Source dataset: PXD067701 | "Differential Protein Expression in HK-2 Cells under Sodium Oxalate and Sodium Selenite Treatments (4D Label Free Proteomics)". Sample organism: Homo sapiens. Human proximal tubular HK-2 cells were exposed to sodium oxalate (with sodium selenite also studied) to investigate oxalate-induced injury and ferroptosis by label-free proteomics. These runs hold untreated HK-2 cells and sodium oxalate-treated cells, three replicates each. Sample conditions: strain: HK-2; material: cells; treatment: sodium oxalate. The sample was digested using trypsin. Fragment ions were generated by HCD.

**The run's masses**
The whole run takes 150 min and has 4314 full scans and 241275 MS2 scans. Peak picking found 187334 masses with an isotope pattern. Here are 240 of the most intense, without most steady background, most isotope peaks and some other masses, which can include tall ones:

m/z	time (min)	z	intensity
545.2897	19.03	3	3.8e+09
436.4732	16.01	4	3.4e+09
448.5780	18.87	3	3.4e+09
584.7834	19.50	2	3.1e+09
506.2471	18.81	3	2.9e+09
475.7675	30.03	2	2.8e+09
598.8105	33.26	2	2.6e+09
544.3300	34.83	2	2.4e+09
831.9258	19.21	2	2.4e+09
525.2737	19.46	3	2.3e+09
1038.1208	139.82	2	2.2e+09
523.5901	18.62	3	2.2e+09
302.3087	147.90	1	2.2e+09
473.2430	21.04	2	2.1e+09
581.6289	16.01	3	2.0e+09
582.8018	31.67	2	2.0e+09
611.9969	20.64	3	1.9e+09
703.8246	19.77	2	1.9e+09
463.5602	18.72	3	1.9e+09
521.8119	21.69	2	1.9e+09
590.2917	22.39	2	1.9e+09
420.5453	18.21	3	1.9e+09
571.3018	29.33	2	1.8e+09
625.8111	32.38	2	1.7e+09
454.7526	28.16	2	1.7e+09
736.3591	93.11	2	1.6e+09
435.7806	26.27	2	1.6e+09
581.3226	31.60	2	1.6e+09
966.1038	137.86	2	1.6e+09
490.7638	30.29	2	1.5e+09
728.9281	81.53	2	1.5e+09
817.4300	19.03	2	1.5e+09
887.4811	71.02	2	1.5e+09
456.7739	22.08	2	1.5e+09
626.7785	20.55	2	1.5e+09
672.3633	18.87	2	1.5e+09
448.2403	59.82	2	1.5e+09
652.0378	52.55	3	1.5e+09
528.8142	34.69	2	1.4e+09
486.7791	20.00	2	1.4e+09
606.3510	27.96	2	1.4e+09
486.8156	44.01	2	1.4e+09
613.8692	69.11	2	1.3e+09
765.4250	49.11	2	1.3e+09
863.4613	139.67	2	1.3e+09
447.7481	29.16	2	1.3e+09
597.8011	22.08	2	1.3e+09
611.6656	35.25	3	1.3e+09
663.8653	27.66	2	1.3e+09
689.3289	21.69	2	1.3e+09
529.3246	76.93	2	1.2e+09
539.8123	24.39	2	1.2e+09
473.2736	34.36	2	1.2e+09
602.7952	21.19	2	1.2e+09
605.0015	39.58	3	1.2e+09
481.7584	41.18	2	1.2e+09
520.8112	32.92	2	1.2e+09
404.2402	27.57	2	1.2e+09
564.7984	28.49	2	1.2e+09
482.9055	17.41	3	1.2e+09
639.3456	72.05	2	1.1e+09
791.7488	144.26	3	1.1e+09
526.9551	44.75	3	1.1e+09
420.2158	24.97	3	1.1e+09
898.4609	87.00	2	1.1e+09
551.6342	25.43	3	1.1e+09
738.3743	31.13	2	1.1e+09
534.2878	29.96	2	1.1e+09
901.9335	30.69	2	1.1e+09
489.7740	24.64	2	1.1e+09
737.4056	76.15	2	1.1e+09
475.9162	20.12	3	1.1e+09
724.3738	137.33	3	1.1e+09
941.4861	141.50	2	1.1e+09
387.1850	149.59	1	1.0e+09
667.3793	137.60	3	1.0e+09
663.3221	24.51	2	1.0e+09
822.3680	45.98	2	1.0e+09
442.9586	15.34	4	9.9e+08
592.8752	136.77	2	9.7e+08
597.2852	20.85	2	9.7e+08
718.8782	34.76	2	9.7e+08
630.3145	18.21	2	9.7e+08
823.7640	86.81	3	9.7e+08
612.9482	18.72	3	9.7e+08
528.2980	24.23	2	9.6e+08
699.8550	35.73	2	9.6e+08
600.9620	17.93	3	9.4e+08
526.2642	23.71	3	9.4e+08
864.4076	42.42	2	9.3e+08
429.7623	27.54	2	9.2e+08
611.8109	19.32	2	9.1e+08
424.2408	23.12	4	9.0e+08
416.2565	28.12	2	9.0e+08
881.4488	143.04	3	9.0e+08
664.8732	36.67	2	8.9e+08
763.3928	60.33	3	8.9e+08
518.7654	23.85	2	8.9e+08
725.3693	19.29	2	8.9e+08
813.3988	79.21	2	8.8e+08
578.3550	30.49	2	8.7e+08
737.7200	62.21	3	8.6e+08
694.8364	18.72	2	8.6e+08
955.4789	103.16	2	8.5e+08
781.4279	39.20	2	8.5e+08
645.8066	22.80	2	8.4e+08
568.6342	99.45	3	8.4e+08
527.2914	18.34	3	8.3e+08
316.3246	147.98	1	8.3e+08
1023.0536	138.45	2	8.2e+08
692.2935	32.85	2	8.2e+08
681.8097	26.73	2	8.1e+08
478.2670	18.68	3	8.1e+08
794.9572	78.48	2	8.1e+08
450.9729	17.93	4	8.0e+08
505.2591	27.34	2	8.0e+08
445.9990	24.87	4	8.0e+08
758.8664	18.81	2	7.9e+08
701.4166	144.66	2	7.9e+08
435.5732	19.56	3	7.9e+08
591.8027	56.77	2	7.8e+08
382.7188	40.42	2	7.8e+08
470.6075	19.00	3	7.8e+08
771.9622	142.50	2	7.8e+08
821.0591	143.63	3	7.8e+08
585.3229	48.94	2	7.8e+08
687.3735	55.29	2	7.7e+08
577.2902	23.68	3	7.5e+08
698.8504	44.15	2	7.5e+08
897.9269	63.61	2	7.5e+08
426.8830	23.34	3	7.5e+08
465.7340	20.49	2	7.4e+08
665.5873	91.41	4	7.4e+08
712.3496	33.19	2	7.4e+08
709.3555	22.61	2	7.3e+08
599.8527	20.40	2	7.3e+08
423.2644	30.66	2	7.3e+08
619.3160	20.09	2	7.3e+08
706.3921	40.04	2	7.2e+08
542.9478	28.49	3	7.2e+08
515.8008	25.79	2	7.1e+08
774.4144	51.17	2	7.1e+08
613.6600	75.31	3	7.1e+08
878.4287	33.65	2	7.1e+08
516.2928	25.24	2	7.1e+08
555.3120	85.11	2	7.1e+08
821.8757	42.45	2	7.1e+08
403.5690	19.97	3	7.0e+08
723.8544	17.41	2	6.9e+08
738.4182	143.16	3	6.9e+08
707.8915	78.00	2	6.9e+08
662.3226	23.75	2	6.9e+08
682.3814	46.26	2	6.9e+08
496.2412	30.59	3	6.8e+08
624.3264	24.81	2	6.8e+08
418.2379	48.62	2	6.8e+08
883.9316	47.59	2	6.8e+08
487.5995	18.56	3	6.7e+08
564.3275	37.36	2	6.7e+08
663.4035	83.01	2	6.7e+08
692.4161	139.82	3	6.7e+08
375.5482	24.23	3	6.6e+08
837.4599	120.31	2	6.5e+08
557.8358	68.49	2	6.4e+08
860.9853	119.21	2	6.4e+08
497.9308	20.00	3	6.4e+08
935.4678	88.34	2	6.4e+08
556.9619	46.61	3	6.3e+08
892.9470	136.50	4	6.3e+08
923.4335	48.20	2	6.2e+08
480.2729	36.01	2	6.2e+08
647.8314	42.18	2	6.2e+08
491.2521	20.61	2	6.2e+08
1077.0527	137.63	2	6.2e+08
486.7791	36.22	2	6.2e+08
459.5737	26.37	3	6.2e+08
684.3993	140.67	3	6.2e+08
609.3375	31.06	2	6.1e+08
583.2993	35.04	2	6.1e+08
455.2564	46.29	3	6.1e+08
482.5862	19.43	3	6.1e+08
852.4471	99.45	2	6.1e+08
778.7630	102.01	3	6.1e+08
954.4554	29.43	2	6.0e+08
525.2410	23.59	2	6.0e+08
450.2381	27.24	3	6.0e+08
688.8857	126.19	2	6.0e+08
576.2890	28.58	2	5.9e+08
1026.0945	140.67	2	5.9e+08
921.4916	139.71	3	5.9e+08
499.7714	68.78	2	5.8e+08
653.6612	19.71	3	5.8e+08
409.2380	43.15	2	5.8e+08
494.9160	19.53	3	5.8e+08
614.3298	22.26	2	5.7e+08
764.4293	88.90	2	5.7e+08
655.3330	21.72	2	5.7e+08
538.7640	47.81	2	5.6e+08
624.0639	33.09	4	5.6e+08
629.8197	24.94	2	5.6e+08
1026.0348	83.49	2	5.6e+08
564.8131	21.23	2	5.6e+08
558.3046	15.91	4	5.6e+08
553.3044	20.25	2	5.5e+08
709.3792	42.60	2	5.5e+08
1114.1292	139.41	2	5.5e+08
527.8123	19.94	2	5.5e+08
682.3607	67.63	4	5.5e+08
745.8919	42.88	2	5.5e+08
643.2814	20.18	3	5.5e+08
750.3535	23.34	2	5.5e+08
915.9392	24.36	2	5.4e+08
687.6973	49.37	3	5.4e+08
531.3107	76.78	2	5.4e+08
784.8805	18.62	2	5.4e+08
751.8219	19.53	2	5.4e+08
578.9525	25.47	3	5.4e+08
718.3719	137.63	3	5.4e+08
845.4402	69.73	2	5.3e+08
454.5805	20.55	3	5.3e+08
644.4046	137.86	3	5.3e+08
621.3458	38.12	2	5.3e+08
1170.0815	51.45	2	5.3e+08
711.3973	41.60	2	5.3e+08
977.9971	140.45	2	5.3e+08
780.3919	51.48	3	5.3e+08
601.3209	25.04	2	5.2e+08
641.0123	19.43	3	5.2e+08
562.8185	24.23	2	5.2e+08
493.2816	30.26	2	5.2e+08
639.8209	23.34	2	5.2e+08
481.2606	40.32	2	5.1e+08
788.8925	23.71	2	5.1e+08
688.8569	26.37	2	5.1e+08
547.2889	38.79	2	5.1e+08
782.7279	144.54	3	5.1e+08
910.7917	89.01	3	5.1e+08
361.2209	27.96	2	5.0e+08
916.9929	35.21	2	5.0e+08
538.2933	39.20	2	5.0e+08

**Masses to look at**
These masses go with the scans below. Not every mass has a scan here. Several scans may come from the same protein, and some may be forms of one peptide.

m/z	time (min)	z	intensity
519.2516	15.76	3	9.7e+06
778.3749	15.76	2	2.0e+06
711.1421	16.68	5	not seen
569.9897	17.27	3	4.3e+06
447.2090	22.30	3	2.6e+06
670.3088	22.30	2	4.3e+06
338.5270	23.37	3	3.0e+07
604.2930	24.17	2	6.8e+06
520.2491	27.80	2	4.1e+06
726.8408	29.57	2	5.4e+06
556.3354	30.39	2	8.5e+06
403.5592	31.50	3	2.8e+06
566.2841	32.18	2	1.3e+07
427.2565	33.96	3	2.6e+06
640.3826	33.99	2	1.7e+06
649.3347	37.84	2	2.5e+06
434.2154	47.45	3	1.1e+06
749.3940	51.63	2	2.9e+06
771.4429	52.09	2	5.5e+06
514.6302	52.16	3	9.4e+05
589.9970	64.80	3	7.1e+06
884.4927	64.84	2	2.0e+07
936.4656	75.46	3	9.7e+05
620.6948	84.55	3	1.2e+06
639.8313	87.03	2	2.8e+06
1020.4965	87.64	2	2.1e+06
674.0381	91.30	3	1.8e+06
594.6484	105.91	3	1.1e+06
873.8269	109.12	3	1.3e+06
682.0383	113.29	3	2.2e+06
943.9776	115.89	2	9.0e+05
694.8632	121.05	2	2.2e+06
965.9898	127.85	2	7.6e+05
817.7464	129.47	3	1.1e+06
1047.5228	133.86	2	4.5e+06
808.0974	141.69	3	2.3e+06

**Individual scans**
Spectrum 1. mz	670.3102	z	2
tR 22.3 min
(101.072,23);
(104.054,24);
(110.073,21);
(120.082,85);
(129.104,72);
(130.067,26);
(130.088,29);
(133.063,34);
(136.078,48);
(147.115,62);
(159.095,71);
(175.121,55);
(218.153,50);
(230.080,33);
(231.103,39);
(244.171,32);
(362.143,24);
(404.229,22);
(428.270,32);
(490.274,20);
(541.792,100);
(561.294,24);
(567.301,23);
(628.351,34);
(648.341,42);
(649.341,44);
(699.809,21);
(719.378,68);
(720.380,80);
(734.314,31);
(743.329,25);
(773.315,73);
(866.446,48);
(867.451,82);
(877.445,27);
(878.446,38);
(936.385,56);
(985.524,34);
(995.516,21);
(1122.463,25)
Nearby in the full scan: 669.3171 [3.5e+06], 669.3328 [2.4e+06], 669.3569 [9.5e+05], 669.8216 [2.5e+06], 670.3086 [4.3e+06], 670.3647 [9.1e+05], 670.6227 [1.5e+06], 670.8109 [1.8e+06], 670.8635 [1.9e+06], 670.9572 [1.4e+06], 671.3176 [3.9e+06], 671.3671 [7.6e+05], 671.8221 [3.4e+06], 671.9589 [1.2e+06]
Candidate: DRDDGVDYWAK
Reliability: 0.85
Next best: another sequence or form, probability 0.15
What each peak is:
- 773.315: b7
- 129.104: y1-H2O
- 159.095: immonium W
- 147.115: y1
- 936.385: b8
- 218.153: y2
- 136.078: immonium Y
- 130.088: y1-NH3
- 1122.463: b9
- 567.301: y4
- 404.229: y3

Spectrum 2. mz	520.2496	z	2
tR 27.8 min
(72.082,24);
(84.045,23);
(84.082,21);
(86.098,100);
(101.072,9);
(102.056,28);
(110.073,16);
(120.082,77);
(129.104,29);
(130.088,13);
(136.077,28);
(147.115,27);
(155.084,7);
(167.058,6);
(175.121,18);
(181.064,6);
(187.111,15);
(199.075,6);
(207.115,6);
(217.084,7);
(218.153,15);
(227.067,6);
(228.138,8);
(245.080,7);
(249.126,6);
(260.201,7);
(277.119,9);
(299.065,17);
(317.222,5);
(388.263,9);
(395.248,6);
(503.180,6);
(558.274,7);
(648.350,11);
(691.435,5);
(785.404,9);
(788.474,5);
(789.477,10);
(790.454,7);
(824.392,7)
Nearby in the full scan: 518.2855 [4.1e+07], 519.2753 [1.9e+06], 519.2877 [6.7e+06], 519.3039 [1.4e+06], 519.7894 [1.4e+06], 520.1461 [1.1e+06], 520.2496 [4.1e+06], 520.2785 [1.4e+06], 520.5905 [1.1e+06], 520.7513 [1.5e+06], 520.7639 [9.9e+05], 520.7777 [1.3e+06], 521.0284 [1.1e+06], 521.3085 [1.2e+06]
Candidate: EDFEMAVAK
Reliability: 0.99
What each peak is:
- 120.082: immonium F
- 129.104: y1-H2O
- 102.056: a1
- 147.115: y1
- 72.082: immonium V
- 84.045: immonium E-H2O
- 84.082: immonium K-NH3
- 218.153: y2
- 130.088: y1-NH3
- 648.350: y6
- 388.263: y4
- 217.084: a2
- 245.080: b2
- 503.180: b4-H2O
- 227.067: b2-H2O
- 317.222: y3

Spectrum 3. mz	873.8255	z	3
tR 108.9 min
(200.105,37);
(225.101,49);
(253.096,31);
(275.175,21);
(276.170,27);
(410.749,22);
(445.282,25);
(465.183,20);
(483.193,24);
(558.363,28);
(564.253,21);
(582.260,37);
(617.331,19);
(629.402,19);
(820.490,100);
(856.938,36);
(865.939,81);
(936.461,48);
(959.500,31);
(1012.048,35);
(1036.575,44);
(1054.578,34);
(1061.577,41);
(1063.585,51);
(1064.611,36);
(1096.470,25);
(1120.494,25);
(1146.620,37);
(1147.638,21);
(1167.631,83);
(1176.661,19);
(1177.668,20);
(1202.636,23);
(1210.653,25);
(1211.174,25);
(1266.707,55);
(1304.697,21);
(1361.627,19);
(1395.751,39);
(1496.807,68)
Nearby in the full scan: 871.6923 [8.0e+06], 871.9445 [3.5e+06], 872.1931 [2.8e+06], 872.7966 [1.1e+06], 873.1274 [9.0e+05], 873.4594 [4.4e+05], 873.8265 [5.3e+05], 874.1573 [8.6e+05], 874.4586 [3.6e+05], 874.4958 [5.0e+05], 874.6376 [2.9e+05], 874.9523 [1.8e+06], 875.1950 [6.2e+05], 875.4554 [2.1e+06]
Candidate: AQQGIVFLDEVDKIGSVPGIHQLR
Reliability: 0.90
What each peak is:
- 820.490: y7
- 1063.585: y10
- 1061.577: y19 2+
- 1146.620: y21 2+
- 200.105: b2
- 1012.048: y18 2+
- 1210.653: y22 2+
- 410.749: y7 2+
- 1177.668: y11 13C
- 1176.661: y11

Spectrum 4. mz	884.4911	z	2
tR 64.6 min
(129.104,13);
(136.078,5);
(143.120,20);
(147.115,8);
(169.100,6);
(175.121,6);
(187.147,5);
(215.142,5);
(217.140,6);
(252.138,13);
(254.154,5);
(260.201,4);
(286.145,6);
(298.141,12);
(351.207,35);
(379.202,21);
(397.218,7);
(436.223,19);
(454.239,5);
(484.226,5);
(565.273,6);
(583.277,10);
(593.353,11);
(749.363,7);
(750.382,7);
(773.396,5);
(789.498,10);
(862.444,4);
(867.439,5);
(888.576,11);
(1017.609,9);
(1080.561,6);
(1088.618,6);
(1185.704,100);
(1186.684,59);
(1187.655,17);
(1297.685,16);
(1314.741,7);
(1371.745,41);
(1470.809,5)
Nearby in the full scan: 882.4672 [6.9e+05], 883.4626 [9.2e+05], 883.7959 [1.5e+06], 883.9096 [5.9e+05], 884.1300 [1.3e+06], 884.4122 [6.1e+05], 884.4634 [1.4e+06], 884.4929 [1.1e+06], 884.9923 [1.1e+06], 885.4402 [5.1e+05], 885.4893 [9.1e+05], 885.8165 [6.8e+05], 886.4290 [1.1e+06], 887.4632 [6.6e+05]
Candidate: EPAVGEPAEVTTTVLVR
Reliability: 0.99
What each peak is:
- 1185.704: y11
- 1371.745: y13
- 379.202: b4-H2O
- 436.223: b5-H2O
- 1297.685: y12-NH3
- 298.141: b3
- 593.353: y11 2+
- 888.576: y8
- 789.498: y7
- 583.277: b6
- 1017.609: y9
- 397.218: b4
- 1314.741: y12
- 565.273: b6-H2O
- 1088.618: y10
- 175.121: y1
- 169.100: PA internal
- 286.145: VGE internal
- 1470.809: y14
- 454.239: b5

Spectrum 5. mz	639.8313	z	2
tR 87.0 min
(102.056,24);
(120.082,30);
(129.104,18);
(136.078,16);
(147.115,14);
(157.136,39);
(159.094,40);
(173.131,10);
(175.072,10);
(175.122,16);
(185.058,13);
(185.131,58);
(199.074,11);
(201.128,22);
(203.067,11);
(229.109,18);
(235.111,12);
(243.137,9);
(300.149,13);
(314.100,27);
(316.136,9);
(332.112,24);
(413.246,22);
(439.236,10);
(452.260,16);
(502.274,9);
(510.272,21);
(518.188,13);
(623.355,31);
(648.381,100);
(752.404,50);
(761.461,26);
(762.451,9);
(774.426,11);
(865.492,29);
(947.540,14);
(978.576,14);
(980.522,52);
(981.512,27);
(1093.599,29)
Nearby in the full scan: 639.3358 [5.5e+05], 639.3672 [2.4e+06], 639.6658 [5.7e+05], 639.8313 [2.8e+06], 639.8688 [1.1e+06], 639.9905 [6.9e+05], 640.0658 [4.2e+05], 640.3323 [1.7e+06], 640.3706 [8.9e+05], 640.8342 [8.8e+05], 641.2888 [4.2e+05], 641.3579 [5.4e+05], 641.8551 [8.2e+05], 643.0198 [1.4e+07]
Candidate: DSEWIPVSFAK
Reliability: 0.99
What each peak is:
- 648.381: y6
- 159.094: immonium W
- 120.082: immonium F
- 314.100: b3-H2O
- 761.461: y7
- 102.056: immonium E
- 332.112: b3
- 201.128: y2-NH3
- 129.104: y1-H2O
- 452.260: y4
- 947.540: y8
- 147.115: y1
- 185.058: b2-H2O
- 518.188: b4
- 203.067: b2
- 175.072: a2

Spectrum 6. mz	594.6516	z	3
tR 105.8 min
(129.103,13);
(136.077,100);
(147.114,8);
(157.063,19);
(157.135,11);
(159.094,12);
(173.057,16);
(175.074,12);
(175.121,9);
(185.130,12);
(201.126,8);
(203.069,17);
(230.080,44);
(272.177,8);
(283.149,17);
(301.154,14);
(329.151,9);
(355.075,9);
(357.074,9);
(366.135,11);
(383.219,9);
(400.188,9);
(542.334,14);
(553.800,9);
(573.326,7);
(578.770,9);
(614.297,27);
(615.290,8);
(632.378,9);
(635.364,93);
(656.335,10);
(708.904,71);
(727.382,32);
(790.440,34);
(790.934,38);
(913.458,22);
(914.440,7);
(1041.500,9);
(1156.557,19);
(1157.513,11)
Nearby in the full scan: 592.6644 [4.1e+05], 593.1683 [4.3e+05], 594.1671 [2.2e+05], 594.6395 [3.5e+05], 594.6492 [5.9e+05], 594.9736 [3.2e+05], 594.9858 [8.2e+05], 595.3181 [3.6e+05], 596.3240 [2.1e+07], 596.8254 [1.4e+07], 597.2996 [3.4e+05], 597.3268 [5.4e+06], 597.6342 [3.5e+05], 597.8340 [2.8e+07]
Candidate: SDYFGEIALLMNRPR
Reliability: 0.80
Next best: another sequence or form, probability 0.20
What each peak is:
- 136.077: immonium Y
- 635.364: y11 2+
- 708.904: y12 2+
- 790.440: y13 2+
- 203.069: b2
- 542.334: y9 2+
- 185.130: IA internal
- 175.074: a2
- 157.135: IA-CO internal
- 366.135: b3
- 656.335: y5-NH3
- 175.121: y1
- 272.177: y2

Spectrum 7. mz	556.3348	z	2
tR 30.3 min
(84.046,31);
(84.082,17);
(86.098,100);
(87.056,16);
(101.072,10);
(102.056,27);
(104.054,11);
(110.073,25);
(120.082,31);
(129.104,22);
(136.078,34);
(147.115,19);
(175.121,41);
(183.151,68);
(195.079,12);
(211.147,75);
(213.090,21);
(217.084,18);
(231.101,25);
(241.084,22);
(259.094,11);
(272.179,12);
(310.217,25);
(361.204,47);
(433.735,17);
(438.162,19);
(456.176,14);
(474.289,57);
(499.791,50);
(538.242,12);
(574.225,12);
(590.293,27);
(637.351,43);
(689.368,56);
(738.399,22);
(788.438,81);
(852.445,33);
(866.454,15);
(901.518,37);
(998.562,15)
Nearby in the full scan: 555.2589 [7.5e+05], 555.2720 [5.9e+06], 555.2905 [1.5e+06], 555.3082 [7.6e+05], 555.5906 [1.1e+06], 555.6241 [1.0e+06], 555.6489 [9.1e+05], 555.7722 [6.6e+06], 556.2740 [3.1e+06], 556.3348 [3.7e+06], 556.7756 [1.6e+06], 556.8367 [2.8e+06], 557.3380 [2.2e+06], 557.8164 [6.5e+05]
Candidate: IPIVVEQTGR
Reliability: 0.99
What each peak is:
- 86.098: immonium L/I
- 788.438: y7
- 211.147: b2
- 183.151: a2
- 689.368: y6
- 499.791: y9 2+
- 175.121: y1
- 901.518: y8
- 84.046: immonium E-H2O
- 590.293: y5
- 102.056: immonium E
- 310.217: PIV internal
- 998.562: y9
- 101.072: immonium Q

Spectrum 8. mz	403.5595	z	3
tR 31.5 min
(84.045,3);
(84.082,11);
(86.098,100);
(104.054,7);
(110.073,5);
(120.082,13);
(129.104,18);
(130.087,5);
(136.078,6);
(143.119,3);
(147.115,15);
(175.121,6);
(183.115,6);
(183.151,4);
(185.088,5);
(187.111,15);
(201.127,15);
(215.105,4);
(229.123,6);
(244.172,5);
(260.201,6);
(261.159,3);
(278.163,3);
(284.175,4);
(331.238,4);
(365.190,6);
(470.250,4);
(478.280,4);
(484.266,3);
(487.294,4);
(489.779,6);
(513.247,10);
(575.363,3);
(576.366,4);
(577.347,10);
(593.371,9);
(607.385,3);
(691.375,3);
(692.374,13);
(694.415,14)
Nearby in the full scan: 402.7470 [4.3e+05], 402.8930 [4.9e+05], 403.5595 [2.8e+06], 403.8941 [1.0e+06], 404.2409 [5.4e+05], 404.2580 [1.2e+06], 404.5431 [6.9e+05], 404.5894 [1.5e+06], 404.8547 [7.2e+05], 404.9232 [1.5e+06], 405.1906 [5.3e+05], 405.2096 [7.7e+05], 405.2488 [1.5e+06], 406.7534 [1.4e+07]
Candidate: LPLC[+57.0215]VIGGDHK
Reliability: 0.35
Next best: another sequence or form, probability 0.65
What each peak is:
- 86.098: immonium L/I
- 129.104: y1-H2O
- 147.115: y1
- 84.082: immonium K-NH3
- 513.247: y5
- 130.087: y1-NH3
- 110.073: immonium H
- 183.151: a2
- 284.175: y2
- 484.266: b4

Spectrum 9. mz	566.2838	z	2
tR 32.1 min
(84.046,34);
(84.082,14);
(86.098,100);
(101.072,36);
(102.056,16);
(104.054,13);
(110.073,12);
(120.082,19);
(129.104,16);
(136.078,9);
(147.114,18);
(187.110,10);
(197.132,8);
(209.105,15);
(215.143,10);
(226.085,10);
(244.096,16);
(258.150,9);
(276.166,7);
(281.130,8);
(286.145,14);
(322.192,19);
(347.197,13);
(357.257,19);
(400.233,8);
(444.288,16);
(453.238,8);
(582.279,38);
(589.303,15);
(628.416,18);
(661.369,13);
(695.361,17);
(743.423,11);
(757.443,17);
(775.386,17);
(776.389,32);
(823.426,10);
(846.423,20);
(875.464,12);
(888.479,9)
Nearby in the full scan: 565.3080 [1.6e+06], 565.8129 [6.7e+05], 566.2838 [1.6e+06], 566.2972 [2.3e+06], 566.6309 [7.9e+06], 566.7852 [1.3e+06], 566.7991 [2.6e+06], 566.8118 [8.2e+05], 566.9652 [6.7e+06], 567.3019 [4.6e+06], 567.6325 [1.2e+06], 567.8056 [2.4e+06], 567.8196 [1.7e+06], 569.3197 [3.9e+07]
Candidate: DGIAWSPETR
Reliability: 0.85
Next best: another sequence or form, probability 0.15
What each peak is:
- 86.098: immonium L/I
- 84.046: immonium E-H2O
- 846.423: y7
- 775.386: y6
- 102.056: immonium E
- 589.303: y5
- 286.145: b3
- 258.150: a3

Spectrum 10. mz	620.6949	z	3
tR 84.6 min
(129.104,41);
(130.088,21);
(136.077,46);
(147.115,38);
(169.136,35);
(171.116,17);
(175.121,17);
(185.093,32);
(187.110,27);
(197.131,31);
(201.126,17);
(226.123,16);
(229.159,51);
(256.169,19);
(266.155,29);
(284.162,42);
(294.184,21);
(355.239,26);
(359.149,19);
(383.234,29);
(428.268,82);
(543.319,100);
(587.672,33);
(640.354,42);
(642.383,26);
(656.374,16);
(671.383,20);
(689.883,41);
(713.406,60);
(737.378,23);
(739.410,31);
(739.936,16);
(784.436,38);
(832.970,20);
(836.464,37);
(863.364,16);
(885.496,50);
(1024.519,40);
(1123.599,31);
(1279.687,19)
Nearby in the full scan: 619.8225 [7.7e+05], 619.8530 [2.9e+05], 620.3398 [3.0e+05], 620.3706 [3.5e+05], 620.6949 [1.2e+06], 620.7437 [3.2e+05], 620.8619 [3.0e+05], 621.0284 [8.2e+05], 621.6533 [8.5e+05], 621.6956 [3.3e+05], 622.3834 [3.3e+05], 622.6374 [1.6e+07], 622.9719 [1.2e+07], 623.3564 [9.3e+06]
Candidate: VPSVVVGVVGMGHVPGIEK
Reliability: 0.99
What each peak is:
- 543.319: y5
- 284.162: b3
- 640.354: y13 2+
- 689.883: y14 2+
- 129.104: y1-H2O
- 1024.519: y10
- 147.115: y1
- 836.464: y8
- 169.136: a2
- 185.093: PS internal
- 197.131: b2
- 1123.599: y11
- 739.410: y15 2+
- 266.155: b3-H2O
- 383.234: b4
- 187.110: SV internal
- 642.383: y6
- 130.088: y1-NH3
- 256.169: a3
- 1279.687: y13
- 171.116: GI internal

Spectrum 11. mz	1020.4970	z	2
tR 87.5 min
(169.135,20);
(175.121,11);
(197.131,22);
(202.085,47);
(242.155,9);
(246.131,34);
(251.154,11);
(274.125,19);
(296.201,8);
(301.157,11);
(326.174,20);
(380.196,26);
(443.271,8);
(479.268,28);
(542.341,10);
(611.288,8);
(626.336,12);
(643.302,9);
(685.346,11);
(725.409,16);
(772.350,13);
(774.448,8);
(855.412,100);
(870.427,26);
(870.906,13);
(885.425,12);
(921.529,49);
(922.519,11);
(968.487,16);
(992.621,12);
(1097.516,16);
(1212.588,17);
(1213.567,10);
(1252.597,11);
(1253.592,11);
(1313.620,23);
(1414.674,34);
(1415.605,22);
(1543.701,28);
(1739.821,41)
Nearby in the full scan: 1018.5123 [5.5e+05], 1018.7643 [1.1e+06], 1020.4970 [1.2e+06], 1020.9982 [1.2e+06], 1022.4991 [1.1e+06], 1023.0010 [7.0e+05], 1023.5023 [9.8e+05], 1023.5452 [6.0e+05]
Candidate: SNVPVETTDEIPFSFSDR
Reliability: 0.99
What each peak is:
- 855.412: y7
- 202.085: b2
- 1739.821: y15
- 1414.674: y12
- 1543.701: y13
- 479.268: b5-H2O
- 380.196: b4-H2O
- 870.427: y15 2+
- 1313.620: y11
- 197.131: VP internal
- 326.174: PVE internal
- 169.135: VP-CO internal
- 1212.588: y10
- 968.487: y8
- 1097.516: y9
- 772.350: y13 2+
- 175.121: y1
- 301.157: b3
- 643.302: PVETTD internal
- 296.201: VPV internal
- 611.288: y5

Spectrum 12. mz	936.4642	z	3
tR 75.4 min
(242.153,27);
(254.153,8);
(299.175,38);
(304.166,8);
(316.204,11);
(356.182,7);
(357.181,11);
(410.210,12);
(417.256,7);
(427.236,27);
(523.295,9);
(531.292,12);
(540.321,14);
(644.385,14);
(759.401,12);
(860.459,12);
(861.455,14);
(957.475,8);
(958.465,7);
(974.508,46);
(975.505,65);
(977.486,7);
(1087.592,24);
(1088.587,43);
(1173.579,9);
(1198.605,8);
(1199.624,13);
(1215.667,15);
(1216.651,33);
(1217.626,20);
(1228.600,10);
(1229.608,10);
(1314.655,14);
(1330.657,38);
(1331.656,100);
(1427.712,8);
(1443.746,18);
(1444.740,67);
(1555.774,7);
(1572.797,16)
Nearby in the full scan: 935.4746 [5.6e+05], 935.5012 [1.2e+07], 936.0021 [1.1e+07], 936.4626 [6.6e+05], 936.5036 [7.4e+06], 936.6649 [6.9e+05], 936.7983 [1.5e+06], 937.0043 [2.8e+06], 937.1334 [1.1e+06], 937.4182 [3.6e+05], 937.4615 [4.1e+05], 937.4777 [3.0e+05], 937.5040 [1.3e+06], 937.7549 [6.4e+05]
Candidate: SNLSGHLLSASDDHTVC[+57.0215]LWDINAGPK
Reliability: 0.35
Next best: another sequence or form, probability 0.65
What each peak is:
- 1173.579: y10

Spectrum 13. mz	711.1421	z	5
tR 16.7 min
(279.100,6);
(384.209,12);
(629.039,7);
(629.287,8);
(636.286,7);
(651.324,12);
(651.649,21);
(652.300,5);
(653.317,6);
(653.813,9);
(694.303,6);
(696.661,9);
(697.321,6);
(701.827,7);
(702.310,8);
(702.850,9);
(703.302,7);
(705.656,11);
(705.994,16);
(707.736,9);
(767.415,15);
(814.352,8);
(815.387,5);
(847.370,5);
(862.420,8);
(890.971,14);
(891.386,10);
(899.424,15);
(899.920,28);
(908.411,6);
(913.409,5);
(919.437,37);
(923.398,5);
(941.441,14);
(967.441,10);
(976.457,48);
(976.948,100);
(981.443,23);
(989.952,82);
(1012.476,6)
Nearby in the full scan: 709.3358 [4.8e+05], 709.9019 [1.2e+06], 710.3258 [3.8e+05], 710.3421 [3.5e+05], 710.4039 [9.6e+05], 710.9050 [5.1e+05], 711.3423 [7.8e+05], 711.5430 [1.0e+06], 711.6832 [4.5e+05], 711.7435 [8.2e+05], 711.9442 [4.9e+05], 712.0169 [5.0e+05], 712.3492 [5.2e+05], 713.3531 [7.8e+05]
Candidate: KGPASDTASPEGHASDMEGQGHVHGVASSPSHDLAK
Reliability: 0.60
Next best: another sequence or form, probability 0.40
What each peak is:
- 767.415: y7
- 384.209: y7 2+
- 653.813: b14 2+
- 707.736: parent-NH3 5+
- 814.352: b25 3+
- 697.321: b15 2+
- 653.317: y6-NH3
- 815.387: b9
- 847.370: b26 3+

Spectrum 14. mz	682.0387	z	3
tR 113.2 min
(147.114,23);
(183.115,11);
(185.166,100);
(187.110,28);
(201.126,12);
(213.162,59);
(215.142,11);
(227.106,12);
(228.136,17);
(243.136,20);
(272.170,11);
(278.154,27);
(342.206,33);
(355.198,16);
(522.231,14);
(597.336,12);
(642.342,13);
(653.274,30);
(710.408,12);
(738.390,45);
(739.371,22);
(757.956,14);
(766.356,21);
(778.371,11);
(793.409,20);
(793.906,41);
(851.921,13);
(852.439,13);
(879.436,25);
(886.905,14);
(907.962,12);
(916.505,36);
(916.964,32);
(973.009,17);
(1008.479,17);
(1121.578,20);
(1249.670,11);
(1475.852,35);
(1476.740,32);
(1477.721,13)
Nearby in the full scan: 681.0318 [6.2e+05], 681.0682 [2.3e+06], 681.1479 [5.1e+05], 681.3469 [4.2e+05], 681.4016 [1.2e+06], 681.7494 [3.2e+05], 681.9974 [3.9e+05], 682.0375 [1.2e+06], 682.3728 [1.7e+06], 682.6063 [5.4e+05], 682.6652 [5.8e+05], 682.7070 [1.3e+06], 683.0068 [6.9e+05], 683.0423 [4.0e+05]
Candidate: VLEVQPEKLELIMDEMK
Reliability: 0.99
What each peak is:
- 185.166: a2
- 213.162: b2
- 738.390: y12 2+
- 793.906: y13-NH3 2+
- 342.206: b3
- 653.274: y5
- 278.154: y2
- 879.436: y7
- 147.114: y1
- 766.356: y6
- 243.136: LE internal
- 793.409: y13-H2O 2+
- 1121.578: y9
- 973.009: y16 2+
- 228.136: VQ internal
- 1008.479: y8
- 522.231: y4
- 907.962: y15-NH3 2+
- 227.106: PE internal
- 215.142: LE-CO internal
- 1249.670: y10

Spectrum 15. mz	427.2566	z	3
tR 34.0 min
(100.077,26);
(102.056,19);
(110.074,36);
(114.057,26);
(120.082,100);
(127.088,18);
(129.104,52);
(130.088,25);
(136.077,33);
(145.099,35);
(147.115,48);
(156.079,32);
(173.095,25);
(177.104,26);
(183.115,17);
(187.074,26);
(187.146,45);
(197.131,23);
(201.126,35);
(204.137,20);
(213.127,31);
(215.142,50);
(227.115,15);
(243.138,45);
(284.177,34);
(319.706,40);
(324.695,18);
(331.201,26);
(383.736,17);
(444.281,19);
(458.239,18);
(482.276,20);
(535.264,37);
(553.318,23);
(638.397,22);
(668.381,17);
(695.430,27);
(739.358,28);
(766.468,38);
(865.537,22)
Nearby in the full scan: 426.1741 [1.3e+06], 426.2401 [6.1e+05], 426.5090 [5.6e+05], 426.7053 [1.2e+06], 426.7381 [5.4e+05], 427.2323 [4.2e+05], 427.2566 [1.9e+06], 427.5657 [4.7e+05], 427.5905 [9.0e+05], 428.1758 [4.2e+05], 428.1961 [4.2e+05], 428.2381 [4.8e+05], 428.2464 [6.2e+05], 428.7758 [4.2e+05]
Candidate: ATLEVAGQLIHK
Reliability: 0.99
What each peak is:
- 129.104: y1-H2O
- 147.115: y1
- 319.706: y5 2+
- 766.468: y7
- 110.074: immonium H
- 145.099: a2
- 284.177: y2
- 695.430: y6
- 173.095: b2
- 130.088: y1-NH3
- 865.537: y8
- 102.056: immonium E
- 383.736: y7 2+

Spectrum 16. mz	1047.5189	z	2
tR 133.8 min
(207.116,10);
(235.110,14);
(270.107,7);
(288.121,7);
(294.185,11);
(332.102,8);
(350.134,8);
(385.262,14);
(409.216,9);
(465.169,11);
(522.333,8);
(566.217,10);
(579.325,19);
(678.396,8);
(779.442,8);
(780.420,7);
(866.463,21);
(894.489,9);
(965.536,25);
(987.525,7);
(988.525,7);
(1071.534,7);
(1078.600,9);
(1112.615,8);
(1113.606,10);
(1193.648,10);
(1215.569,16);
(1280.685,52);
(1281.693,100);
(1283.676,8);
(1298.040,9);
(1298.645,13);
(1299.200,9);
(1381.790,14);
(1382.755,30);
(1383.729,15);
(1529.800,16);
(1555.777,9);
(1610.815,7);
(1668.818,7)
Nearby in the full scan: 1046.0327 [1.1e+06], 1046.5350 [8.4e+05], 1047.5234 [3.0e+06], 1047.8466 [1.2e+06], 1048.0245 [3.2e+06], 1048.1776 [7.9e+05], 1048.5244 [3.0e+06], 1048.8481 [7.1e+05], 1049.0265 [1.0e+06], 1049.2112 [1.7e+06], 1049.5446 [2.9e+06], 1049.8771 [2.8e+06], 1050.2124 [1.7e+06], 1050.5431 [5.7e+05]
Candidate: YADDTFTPAFVSTVGIDFK
Reliability: 0.99
What each peak is:
- 1280.685: y12
- 965.536: y9
- 866.463: y8
- 579.325: y5
- 235.110: b2
- 294.185: y2
- 465.169: b4
- 566.217: b5
- 207.116: a2
- 409.216: y3
- 779.442: y7
- 678.396: y6
- 1112.615: y10
- 350.134: b3

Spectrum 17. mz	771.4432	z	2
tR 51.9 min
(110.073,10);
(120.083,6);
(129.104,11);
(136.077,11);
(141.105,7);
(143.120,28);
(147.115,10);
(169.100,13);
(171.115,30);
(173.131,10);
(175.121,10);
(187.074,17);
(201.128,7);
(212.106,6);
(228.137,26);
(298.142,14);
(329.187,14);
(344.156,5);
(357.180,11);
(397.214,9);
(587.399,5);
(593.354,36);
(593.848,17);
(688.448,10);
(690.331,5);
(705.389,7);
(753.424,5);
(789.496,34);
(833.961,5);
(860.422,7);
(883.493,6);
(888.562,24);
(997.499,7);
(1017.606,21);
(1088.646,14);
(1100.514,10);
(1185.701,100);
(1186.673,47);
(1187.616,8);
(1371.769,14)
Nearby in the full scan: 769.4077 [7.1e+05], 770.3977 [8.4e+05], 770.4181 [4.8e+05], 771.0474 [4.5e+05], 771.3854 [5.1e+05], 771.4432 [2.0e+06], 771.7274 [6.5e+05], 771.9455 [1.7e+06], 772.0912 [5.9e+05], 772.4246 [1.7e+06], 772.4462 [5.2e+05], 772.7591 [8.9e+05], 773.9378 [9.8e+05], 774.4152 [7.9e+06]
Compared with scan 4, this peptide measures about 226.10 Da lighter. Recurring here: scan 4's y1, y7, y8, y9, y11, y11 2+ and y13. Shifted by that mass: scan 4's b5 to 228.137 (b3 here), b6 to 357.180 (b4 here), y12 to 1088.646 (y10 here).
Candidate: AVGEPAEVTTTVLVR
Reliability: 0.99
What each peak is:
- 1185.701: y11
- 593.354: y11 2+
- 789.496: y7
- 171.115: b2
- 143.120: a2
- 228.137: b3
- 888.562: y8
- 1017.606: y9
- 187.074: GE internal
- 298.142: EPA internal
- 329.187: a4
- 1088.646: y10
- 1371.769: y13
- 169.100: PA internal
- 357.180: b4
- 173.131: VT-CO internal
- 688.448: y6
- 175.121: y1
- 397.214: PAEV internal
- 141.105: PA-CO internal
- 201.128: VT internal
- 587.399: y5

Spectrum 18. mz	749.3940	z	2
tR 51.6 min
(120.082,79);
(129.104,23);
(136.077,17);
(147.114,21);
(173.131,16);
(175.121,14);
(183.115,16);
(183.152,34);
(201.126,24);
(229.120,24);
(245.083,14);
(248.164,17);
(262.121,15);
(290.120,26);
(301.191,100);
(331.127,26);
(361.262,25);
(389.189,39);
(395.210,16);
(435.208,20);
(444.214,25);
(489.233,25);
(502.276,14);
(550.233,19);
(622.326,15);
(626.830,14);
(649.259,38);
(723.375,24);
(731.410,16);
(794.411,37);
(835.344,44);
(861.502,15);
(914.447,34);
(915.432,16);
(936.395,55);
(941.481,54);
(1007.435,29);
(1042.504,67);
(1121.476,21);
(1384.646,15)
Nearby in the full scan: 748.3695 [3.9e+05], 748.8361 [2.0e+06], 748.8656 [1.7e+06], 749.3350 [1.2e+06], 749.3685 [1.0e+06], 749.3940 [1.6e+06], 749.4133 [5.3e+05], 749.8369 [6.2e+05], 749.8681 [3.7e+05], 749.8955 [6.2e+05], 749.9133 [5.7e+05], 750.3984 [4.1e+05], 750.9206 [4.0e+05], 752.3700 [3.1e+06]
Candidate: ISENLFATTGYPGK
Reliability: 0.99
What each peak is:
- 301.191: y3
- 120.082: immonium F
- 941.481: y9
- 794.411: y8
- 331.127: SEN internal
- 444.214: b4
- 201.126: b2
- 723.375: y7
- 129.104: y1-H2O
- 147.114: y1
- 136.077: immonium Y
- 183.115: b2-H2O
- 173.131: a2
- 622.326: y6

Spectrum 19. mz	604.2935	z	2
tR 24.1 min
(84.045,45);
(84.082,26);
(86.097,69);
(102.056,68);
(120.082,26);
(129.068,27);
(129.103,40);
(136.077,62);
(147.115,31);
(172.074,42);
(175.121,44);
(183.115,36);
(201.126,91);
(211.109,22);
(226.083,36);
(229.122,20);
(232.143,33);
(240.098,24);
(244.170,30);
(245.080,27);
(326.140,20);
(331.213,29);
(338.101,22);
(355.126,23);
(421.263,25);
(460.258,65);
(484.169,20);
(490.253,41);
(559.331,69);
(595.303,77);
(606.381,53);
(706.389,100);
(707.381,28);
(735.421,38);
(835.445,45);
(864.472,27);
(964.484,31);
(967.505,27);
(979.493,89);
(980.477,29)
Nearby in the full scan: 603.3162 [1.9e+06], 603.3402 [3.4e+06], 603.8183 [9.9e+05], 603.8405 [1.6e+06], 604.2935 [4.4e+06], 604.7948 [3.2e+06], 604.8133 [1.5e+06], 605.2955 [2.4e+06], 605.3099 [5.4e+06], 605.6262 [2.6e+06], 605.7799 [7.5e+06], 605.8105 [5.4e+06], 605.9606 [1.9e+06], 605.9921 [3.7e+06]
Candidate: ENEEFVEVGR
Reliability: 0.99
What each peak is:
- 706.389: y6
- 559.331: y5
- 102.056: a1
- 460.258: y4
- 835.445: y7
- 84.045: immonium E-H2O
- 175.121: y1
- 226.083: b2-H2O
- 232.143: y2
- 964.484: y8
- 331.213: y3
- 120.082: immonium F
- 355.126: b3-H2O
- 484.169: b4-H2O

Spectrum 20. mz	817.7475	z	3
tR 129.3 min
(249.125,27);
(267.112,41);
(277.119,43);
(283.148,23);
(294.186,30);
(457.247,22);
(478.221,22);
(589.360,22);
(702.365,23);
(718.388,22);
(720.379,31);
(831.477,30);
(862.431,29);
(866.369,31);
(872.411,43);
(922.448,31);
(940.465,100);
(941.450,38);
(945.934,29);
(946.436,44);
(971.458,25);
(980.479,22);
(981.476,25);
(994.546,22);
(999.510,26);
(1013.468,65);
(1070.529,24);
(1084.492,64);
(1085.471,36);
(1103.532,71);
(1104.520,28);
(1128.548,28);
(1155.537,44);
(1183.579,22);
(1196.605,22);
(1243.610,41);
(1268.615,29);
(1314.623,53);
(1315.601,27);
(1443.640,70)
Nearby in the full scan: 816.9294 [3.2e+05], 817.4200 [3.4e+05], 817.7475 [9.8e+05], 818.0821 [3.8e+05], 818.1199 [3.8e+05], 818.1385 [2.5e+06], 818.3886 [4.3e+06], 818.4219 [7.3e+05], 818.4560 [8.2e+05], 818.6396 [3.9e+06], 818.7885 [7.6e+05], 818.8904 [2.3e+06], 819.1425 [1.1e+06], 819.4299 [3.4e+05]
Candidate: VAN[+0.9840]GQYSHLVLLAAFDC[+57.0215]IDDTK
Reliability: 0.35
Next best: another sequence or form, probability 0.65
What each peak is:
- 922.448: b17-NH3 2+
- 866.369: y7
- 971.458: b9
- 1070.529: b10
- 478.221: y4

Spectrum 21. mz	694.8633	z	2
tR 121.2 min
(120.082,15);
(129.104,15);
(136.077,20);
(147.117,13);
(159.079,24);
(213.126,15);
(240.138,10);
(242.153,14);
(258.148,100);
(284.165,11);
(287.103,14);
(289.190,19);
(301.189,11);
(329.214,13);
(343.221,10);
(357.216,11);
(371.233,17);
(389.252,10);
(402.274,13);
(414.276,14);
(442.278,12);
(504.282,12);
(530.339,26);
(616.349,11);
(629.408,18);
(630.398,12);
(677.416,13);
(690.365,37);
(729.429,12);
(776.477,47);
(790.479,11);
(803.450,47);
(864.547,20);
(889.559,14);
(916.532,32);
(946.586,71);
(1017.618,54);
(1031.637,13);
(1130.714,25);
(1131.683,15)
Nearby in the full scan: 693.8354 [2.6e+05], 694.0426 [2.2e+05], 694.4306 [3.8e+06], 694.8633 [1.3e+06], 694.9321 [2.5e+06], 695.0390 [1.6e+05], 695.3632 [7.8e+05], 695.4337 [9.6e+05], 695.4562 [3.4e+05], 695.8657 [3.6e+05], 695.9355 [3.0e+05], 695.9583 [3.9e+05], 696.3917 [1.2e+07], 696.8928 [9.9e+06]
Candidate: GNDWLIWDITR
Reliability: 0.99
What each peak is:
- 803.450: y6
- 690.365: y5
- 916.532: y7
- 287.103: b3
- 504.282: y4
- 389.252: y3

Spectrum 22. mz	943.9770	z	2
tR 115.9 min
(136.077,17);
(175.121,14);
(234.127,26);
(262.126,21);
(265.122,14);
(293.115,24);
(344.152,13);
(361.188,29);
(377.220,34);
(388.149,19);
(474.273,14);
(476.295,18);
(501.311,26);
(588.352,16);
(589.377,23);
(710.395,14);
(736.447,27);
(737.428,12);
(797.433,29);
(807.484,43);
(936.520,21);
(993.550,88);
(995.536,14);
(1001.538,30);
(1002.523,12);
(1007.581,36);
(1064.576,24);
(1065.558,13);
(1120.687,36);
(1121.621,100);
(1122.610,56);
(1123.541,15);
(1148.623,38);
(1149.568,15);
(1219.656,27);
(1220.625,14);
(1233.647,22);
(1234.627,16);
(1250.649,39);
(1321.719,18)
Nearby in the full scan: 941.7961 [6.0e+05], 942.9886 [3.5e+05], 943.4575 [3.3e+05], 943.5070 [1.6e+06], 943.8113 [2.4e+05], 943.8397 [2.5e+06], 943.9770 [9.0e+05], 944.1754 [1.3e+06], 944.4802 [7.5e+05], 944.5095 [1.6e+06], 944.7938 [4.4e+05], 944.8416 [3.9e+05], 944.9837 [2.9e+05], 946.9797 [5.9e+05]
Candidate: YEFDLAFGQLDSPGSLK
Reliability: 0.90
What each peak is:
- 1001.538: y10
- 1219.656: y12
- 501.311: y5
- 293.115: b2
- 136.077: immonium Y
- 265.122: a2

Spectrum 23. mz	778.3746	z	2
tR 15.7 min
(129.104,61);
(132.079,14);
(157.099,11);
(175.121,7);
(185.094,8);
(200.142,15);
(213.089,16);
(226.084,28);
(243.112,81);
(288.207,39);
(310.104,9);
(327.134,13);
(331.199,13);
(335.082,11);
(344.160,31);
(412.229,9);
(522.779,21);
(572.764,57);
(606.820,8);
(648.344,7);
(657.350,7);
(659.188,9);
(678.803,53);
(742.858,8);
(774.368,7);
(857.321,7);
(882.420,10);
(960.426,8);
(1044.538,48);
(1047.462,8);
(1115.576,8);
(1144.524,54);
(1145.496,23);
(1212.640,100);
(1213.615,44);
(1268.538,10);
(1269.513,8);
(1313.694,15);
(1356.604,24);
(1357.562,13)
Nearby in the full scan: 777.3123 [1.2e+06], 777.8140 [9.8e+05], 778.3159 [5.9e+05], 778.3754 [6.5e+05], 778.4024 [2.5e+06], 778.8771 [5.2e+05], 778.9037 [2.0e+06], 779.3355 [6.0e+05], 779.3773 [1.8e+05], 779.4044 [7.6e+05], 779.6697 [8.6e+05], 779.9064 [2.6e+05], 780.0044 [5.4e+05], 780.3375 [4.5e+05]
Candidate: AKPDPSGEC[+57.0215]NPDLR
Reliability: 0.99
What each peak is:
- 572.764: y10 2+
- 1144.524: y10
- 678.803: y12 2+
- 288.207: y2
- 1356.604: y12
- 200.142: b2
- 327.134: NPD internal
- 1268.538: b12
- 412.229: b4
- 960.426: y8
- 742.858: y13 2+
- 1047.462: y9
- 774.368: y6
- 175.121: y1

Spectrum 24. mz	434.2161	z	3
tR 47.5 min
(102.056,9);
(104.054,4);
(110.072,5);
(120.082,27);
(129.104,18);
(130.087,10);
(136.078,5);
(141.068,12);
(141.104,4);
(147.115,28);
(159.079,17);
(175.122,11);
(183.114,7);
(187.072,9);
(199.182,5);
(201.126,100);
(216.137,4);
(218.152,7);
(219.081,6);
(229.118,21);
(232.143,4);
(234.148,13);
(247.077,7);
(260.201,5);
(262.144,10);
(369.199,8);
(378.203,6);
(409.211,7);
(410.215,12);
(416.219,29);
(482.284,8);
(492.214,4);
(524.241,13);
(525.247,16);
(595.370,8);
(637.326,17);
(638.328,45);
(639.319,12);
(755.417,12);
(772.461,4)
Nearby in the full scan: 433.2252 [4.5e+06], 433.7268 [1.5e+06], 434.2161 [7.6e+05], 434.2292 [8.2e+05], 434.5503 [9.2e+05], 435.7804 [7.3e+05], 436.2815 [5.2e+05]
Candidate: GEDMLC[+57.0215]LLHGR
Reliability: 0.90
What each peak is:
- 159.079: a2
- 175.122: y1
- 102.056: immonium E
- 187.072: b2
- 482.284: y4
- 595.370: y5
- 369.199: y3
- 378.203: y6 2+
- 110.072: immonium H
- 104.054: immonium M
- 232.143: y2

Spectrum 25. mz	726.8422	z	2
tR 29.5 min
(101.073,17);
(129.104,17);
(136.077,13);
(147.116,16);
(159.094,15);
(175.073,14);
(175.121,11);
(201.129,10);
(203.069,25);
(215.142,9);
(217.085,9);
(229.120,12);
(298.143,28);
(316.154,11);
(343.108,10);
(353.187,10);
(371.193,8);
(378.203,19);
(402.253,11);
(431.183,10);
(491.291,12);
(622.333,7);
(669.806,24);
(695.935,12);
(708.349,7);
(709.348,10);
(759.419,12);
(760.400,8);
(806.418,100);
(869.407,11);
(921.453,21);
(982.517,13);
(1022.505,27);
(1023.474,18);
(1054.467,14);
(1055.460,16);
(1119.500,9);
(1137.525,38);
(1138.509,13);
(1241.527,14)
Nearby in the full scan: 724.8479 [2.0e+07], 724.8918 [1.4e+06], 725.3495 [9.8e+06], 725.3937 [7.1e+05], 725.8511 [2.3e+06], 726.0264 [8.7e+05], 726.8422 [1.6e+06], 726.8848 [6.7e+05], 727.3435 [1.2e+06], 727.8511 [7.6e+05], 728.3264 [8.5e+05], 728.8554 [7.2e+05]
Candidate: DSLDTDPSMLGSSK
Reliability: 0.99
What each peak is:
- 806.418: y8
- 1137.525: y11
- 298.143: b3-H2O
- 1022.505: y10
- 203.069: b2
- 921.453: y9
- 378.203: y4
- 129.104: y1-H2O
- 147.116: y1
- 175.073: a2
- 229.120: LD internal
- 491.291: y5
- 316.154: b3
- 431.183: b4
- 217.085: DT internal
- 1119.500: y11-H2O
- 622.333: y6

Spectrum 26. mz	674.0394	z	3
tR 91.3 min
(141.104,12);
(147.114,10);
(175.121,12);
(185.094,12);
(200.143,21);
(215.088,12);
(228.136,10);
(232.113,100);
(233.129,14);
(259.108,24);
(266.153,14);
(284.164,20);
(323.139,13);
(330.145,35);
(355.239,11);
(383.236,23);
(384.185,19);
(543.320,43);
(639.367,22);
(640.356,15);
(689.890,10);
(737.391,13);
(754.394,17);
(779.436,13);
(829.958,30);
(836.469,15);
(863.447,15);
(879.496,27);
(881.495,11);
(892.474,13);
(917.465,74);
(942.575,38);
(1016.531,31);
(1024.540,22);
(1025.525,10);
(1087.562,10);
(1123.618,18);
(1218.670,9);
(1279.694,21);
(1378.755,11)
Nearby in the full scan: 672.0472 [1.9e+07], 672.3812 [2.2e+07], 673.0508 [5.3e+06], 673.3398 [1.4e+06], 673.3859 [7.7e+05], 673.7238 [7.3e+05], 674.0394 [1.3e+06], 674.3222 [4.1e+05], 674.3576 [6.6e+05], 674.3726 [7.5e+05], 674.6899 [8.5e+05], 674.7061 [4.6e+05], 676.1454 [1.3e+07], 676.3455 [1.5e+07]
Relative to scan 10, the neutral mass is about 160.03 Da heavier. Shared peaks include that scan's y1, y5, y8, y10, y11, y13, y13 2+ and y14 2+.
Candidate: C[+57.0215]VPSVVVGVVGMGHVPGIEK
Reliability: 0.90
What each peak is:
- 232.113: a2
- 543.320: y5
- 879.496: b9-H2O
- 383.236: VPSV internal
- 1024.540: y10
- 1279.694: y13
- 284.164: VPS internal
- 1123.618: y11
- 640.356: y13 2+
- 836.469: y8
- 266.153: VPS-H2O internal
- 779.436: y7
- 355.239: VVVG internal
- 1378.755: y14
- 689.890: y14 2+
- 147.114: y1

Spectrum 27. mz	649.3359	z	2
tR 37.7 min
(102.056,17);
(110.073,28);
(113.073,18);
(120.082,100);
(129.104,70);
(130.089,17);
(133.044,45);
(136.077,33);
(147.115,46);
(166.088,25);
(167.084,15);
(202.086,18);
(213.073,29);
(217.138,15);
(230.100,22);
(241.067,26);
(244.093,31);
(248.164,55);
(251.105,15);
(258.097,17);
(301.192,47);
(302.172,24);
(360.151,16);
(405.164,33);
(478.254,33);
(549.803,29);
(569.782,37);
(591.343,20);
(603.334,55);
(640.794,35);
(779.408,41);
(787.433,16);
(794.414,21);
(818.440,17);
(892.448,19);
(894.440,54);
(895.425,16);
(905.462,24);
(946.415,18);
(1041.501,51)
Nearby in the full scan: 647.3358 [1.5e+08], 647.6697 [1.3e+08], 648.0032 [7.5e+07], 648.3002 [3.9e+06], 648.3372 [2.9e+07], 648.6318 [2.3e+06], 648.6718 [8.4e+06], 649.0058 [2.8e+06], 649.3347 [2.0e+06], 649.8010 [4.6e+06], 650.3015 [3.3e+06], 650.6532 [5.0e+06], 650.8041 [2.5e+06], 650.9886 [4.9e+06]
Candidate: not identified

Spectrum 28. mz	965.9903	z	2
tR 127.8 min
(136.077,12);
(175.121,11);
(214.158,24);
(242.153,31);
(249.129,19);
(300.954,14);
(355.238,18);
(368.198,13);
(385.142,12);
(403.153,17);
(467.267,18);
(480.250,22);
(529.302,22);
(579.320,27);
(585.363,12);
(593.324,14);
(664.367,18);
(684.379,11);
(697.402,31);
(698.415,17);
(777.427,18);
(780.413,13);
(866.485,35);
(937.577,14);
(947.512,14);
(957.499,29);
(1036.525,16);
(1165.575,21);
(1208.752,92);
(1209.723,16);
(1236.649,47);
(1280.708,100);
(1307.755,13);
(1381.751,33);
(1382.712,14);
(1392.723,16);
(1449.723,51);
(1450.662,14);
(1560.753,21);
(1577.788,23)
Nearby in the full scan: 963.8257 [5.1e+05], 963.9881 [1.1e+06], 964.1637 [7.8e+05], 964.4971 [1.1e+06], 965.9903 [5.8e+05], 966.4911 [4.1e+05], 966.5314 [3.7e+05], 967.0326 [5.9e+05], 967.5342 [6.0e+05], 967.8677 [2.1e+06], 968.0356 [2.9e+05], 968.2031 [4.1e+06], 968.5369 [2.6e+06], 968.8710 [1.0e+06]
Compared with scan 16, this peptide measures about 163.06 Da lighter. Recurring here: that scan's y5 and y12. Moved by the same mass: scan 16's b5 to 403.153 (b4 here).
Candidate: ADDTFTPAFVSTVGIDFK
Reliability: 0.60
Next best: another sequence or form, probability 0.40
What each peak is:
- 1280.708: y12
- 1381.751: y13
- 579.320: y5
- 403.153: b4
- 947.512: y9-H2O
- 385.142: b4-H2O

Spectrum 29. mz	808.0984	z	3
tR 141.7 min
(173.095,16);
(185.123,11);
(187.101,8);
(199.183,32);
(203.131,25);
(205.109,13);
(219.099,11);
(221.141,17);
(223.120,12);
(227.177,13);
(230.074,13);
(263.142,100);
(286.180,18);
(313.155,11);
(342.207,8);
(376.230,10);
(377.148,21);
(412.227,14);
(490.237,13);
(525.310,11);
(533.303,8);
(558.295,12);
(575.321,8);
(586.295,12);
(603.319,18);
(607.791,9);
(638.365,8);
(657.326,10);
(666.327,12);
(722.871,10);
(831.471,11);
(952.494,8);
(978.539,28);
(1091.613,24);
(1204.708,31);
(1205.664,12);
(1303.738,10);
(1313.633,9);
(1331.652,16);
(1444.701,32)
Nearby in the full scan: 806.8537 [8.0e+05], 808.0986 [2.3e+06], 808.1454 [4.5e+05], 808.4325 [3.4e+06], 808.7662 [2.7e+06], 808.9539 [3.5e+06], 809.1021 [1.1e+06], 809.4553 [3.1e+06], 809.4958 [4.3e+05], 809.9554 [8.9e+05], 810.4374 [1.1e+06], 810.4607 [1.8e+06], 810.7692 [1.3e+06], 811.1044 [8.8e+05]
Candidate: VYVLVMSVFAEC[+57.0215]LLWSGHRR
Reliability: 0.60
Next best: another sequence or form, probability 0.40
What each peak is:
- 263.142: b2
- 1091.613: b10-H2O
- 525.310: y4
- 657.326: y10 2+
- 1313.633: y10

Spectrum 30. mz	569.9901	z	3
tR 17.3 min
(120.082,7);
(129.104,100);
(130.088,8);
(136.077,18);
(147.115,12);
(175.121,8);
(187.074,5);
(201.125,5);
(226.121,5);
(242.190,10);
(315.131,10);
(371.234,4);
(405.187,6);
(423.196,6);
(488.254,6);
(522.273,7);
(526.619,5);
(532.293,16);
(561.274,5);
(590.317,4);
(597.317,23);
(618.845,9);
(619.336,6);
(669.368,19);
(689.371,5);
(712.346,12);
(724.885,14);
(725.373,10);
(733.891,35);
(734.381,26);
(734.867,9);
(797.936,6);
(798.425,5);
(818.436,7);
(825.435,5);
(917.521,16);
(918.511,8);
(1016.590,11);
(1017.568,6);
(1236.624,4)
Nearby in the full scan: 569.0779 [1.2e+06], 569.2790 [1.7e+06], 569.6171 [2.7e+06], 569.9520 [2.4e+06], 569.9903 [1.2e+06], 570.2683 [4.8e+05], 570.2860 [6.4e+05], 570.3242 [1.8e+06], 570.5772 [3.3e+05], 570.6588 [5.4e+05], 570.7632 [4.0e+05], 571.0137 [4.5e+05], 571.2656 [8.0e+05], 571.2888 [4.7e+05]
Candidate: LKETGYVVERPSTTK
Reliability: 0.99
What each peak is:
- 129.104: y1-H2O
- 733.891: y13 2+
- 669.368: y12 2+
- 136.077: immonium Y
- 917.521: y8
- 532.293: y14 3+
- 724.885: y13-H2O 2+
- 147.115: y1
- 1016.590: y9
- 725.373: y13-NH3 2+
- 242.190: b2
- 618.845: y11 2+
- 130.088: y1-NH3
- 797.936: y14 2+
- 371.234: b3

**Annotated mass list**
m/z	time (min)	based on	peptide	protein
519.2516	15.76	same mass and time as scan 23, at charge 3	AKPDPSGEC[+57.0215]NPDLR	RBBP7
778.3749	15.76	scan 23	AKPDPSGEC[+57.0215]NPDLR	RBBP7
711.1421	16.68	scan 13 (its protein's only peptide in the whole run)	KGPASDTASPEGHASDMEGQGHVHGVASSPSHDLAK (uncertain)	IL4I1, if the peptide is right (rests on one peptide)
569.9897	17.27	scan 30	LKETGYVVERPSTTK	BCLAF1
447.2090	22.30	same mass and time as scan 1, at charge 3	DRDDGVDYWAK	BCLAF1
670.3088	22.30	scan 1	DRDDGVDYWAK	BCLAF1
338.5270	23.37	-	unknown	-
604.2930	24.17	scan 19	ENEEFVEVGR	PRKAR1A
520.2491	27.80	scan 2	EDFEMAVAK	PSMC5
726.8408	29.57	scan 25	DSLDTDPSMLGSSK	RAB3B
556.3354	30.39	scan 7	IPIVVEQTGR	CLPP
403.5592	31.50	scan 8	LPLC[+57.0215]VIGGDHK (only a guess)	NUP37, if the peptide is right
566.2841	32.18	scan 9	DGIAWSPETR	NUP37
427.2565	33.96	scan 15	ATLEVAGQLIHK	ICAM1
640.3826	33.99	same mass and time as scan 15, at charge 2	ATLEVAGQLIHK	ICAM1
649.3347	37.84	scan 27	unknown	-
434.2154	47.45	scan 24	GEDMLC[+57.0215]LLHGR	ITPRIP
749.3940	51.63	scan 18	ISENLFATTGYPGK	NUP37
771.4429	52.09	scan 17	AVGEPAEVTTTVLVR	ICAM1
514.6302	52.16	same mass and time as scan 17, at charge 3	AVGEPAEVTTTVLVR	ICAM1
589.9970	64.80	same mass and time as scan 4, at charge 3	EPAVGEPAEVTTTVLVR	ICAM1
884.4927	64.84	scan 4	EPAVGEPAEVTTTVLVR	ICAM1
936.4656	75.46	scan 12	SNLSGHLLSASDDHTVC[+57.0215]LWDINAGPK (only a guess)	RBBP7, if the peptide is right
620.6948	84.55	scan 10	VPSVVVGVVGMGHVPGIEK	TRABD
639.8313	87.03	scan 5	DSEWIPVSFAK	AMIGO2
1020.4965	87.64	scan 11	SNVPVETTDEIPFSFSDR	MALT1
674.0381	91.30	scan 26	C[+57.0215]VPSVVVGVVGMGHVPGIEK	TRABD
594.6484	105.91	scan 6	SDYFGEIALLMNRPR (uncertain)	PRKAR1A, if the peptide is right
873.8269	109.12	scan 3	AQQGIVFLDEVDKIGSVPGIHQLR	CLPX
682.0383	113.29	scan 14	VLEVQPEKLELIMDEMK	PUM3
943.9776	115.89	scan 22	YEFDLAFGQLDSPGSLK	ITPRIP
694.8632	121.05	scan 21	GNDWLIWDITR	NUP37
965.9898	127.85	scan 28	ADDTFTPAFVSTVGIDFK (uncertain)	RAB3B, if the peptide is right
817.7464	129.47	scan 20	VAN[+0.9840]GQYSHLVLLAAFDC[+57.0215]IDDTK (only a guess)	PUM3, if the peptide is right
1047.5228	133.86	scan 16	YADDTFTPAFVSTVGIDFK	RAB3B
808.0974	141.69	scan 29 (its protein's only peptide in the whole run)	VYVLVMSVFAEC[+57.0215]LLWSGHRR (uncertain)	TTLL9, if the peptide is right (rests on one peptide)

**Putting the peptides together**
- Scans 1 and 30: 2 peptides of Bcl-2-associated transcription factor 1 (BCLAF1, Q9NYF8). These scans cover residues 461-475 and 851-861 of its 920 residues.
- Scans 4, 15 and 17: 3 peptides of Intercellular adhesion molecule 1 (ICAM1, P05362). These scans cover residues 160-176 and 373-384 of its 532 residues.
- Scans 9, 18 and 21: 3 peptides of Nucleoporin Nup37 (NUP37, Q8NFH4). These scans cover residues 76-85, 229-239 and 262-275 of its 326 residues. Scan 8 may belong here too.
- Scans 10 and 26: 2 peptides of TraB domain-containing protein (TRABD, Q9H4I3). These scans cover residues 287-306 of its 376 residues.
- Scans 16 and 25: 2 peptides of Ras-related protein Rab-3B (RAB3B, P20337). These scans cover residues 42-60 and 189-202 of its 219 residues. Scan 28 may belong here too.
- Scans 22 and 24: 2 peptides of Inositol 1,4,5-trisphosphate receptor-interacting protein (ITPRIP, Q8IWB1). These scans cover residues 263-273 and 319-335 of its 547 residues.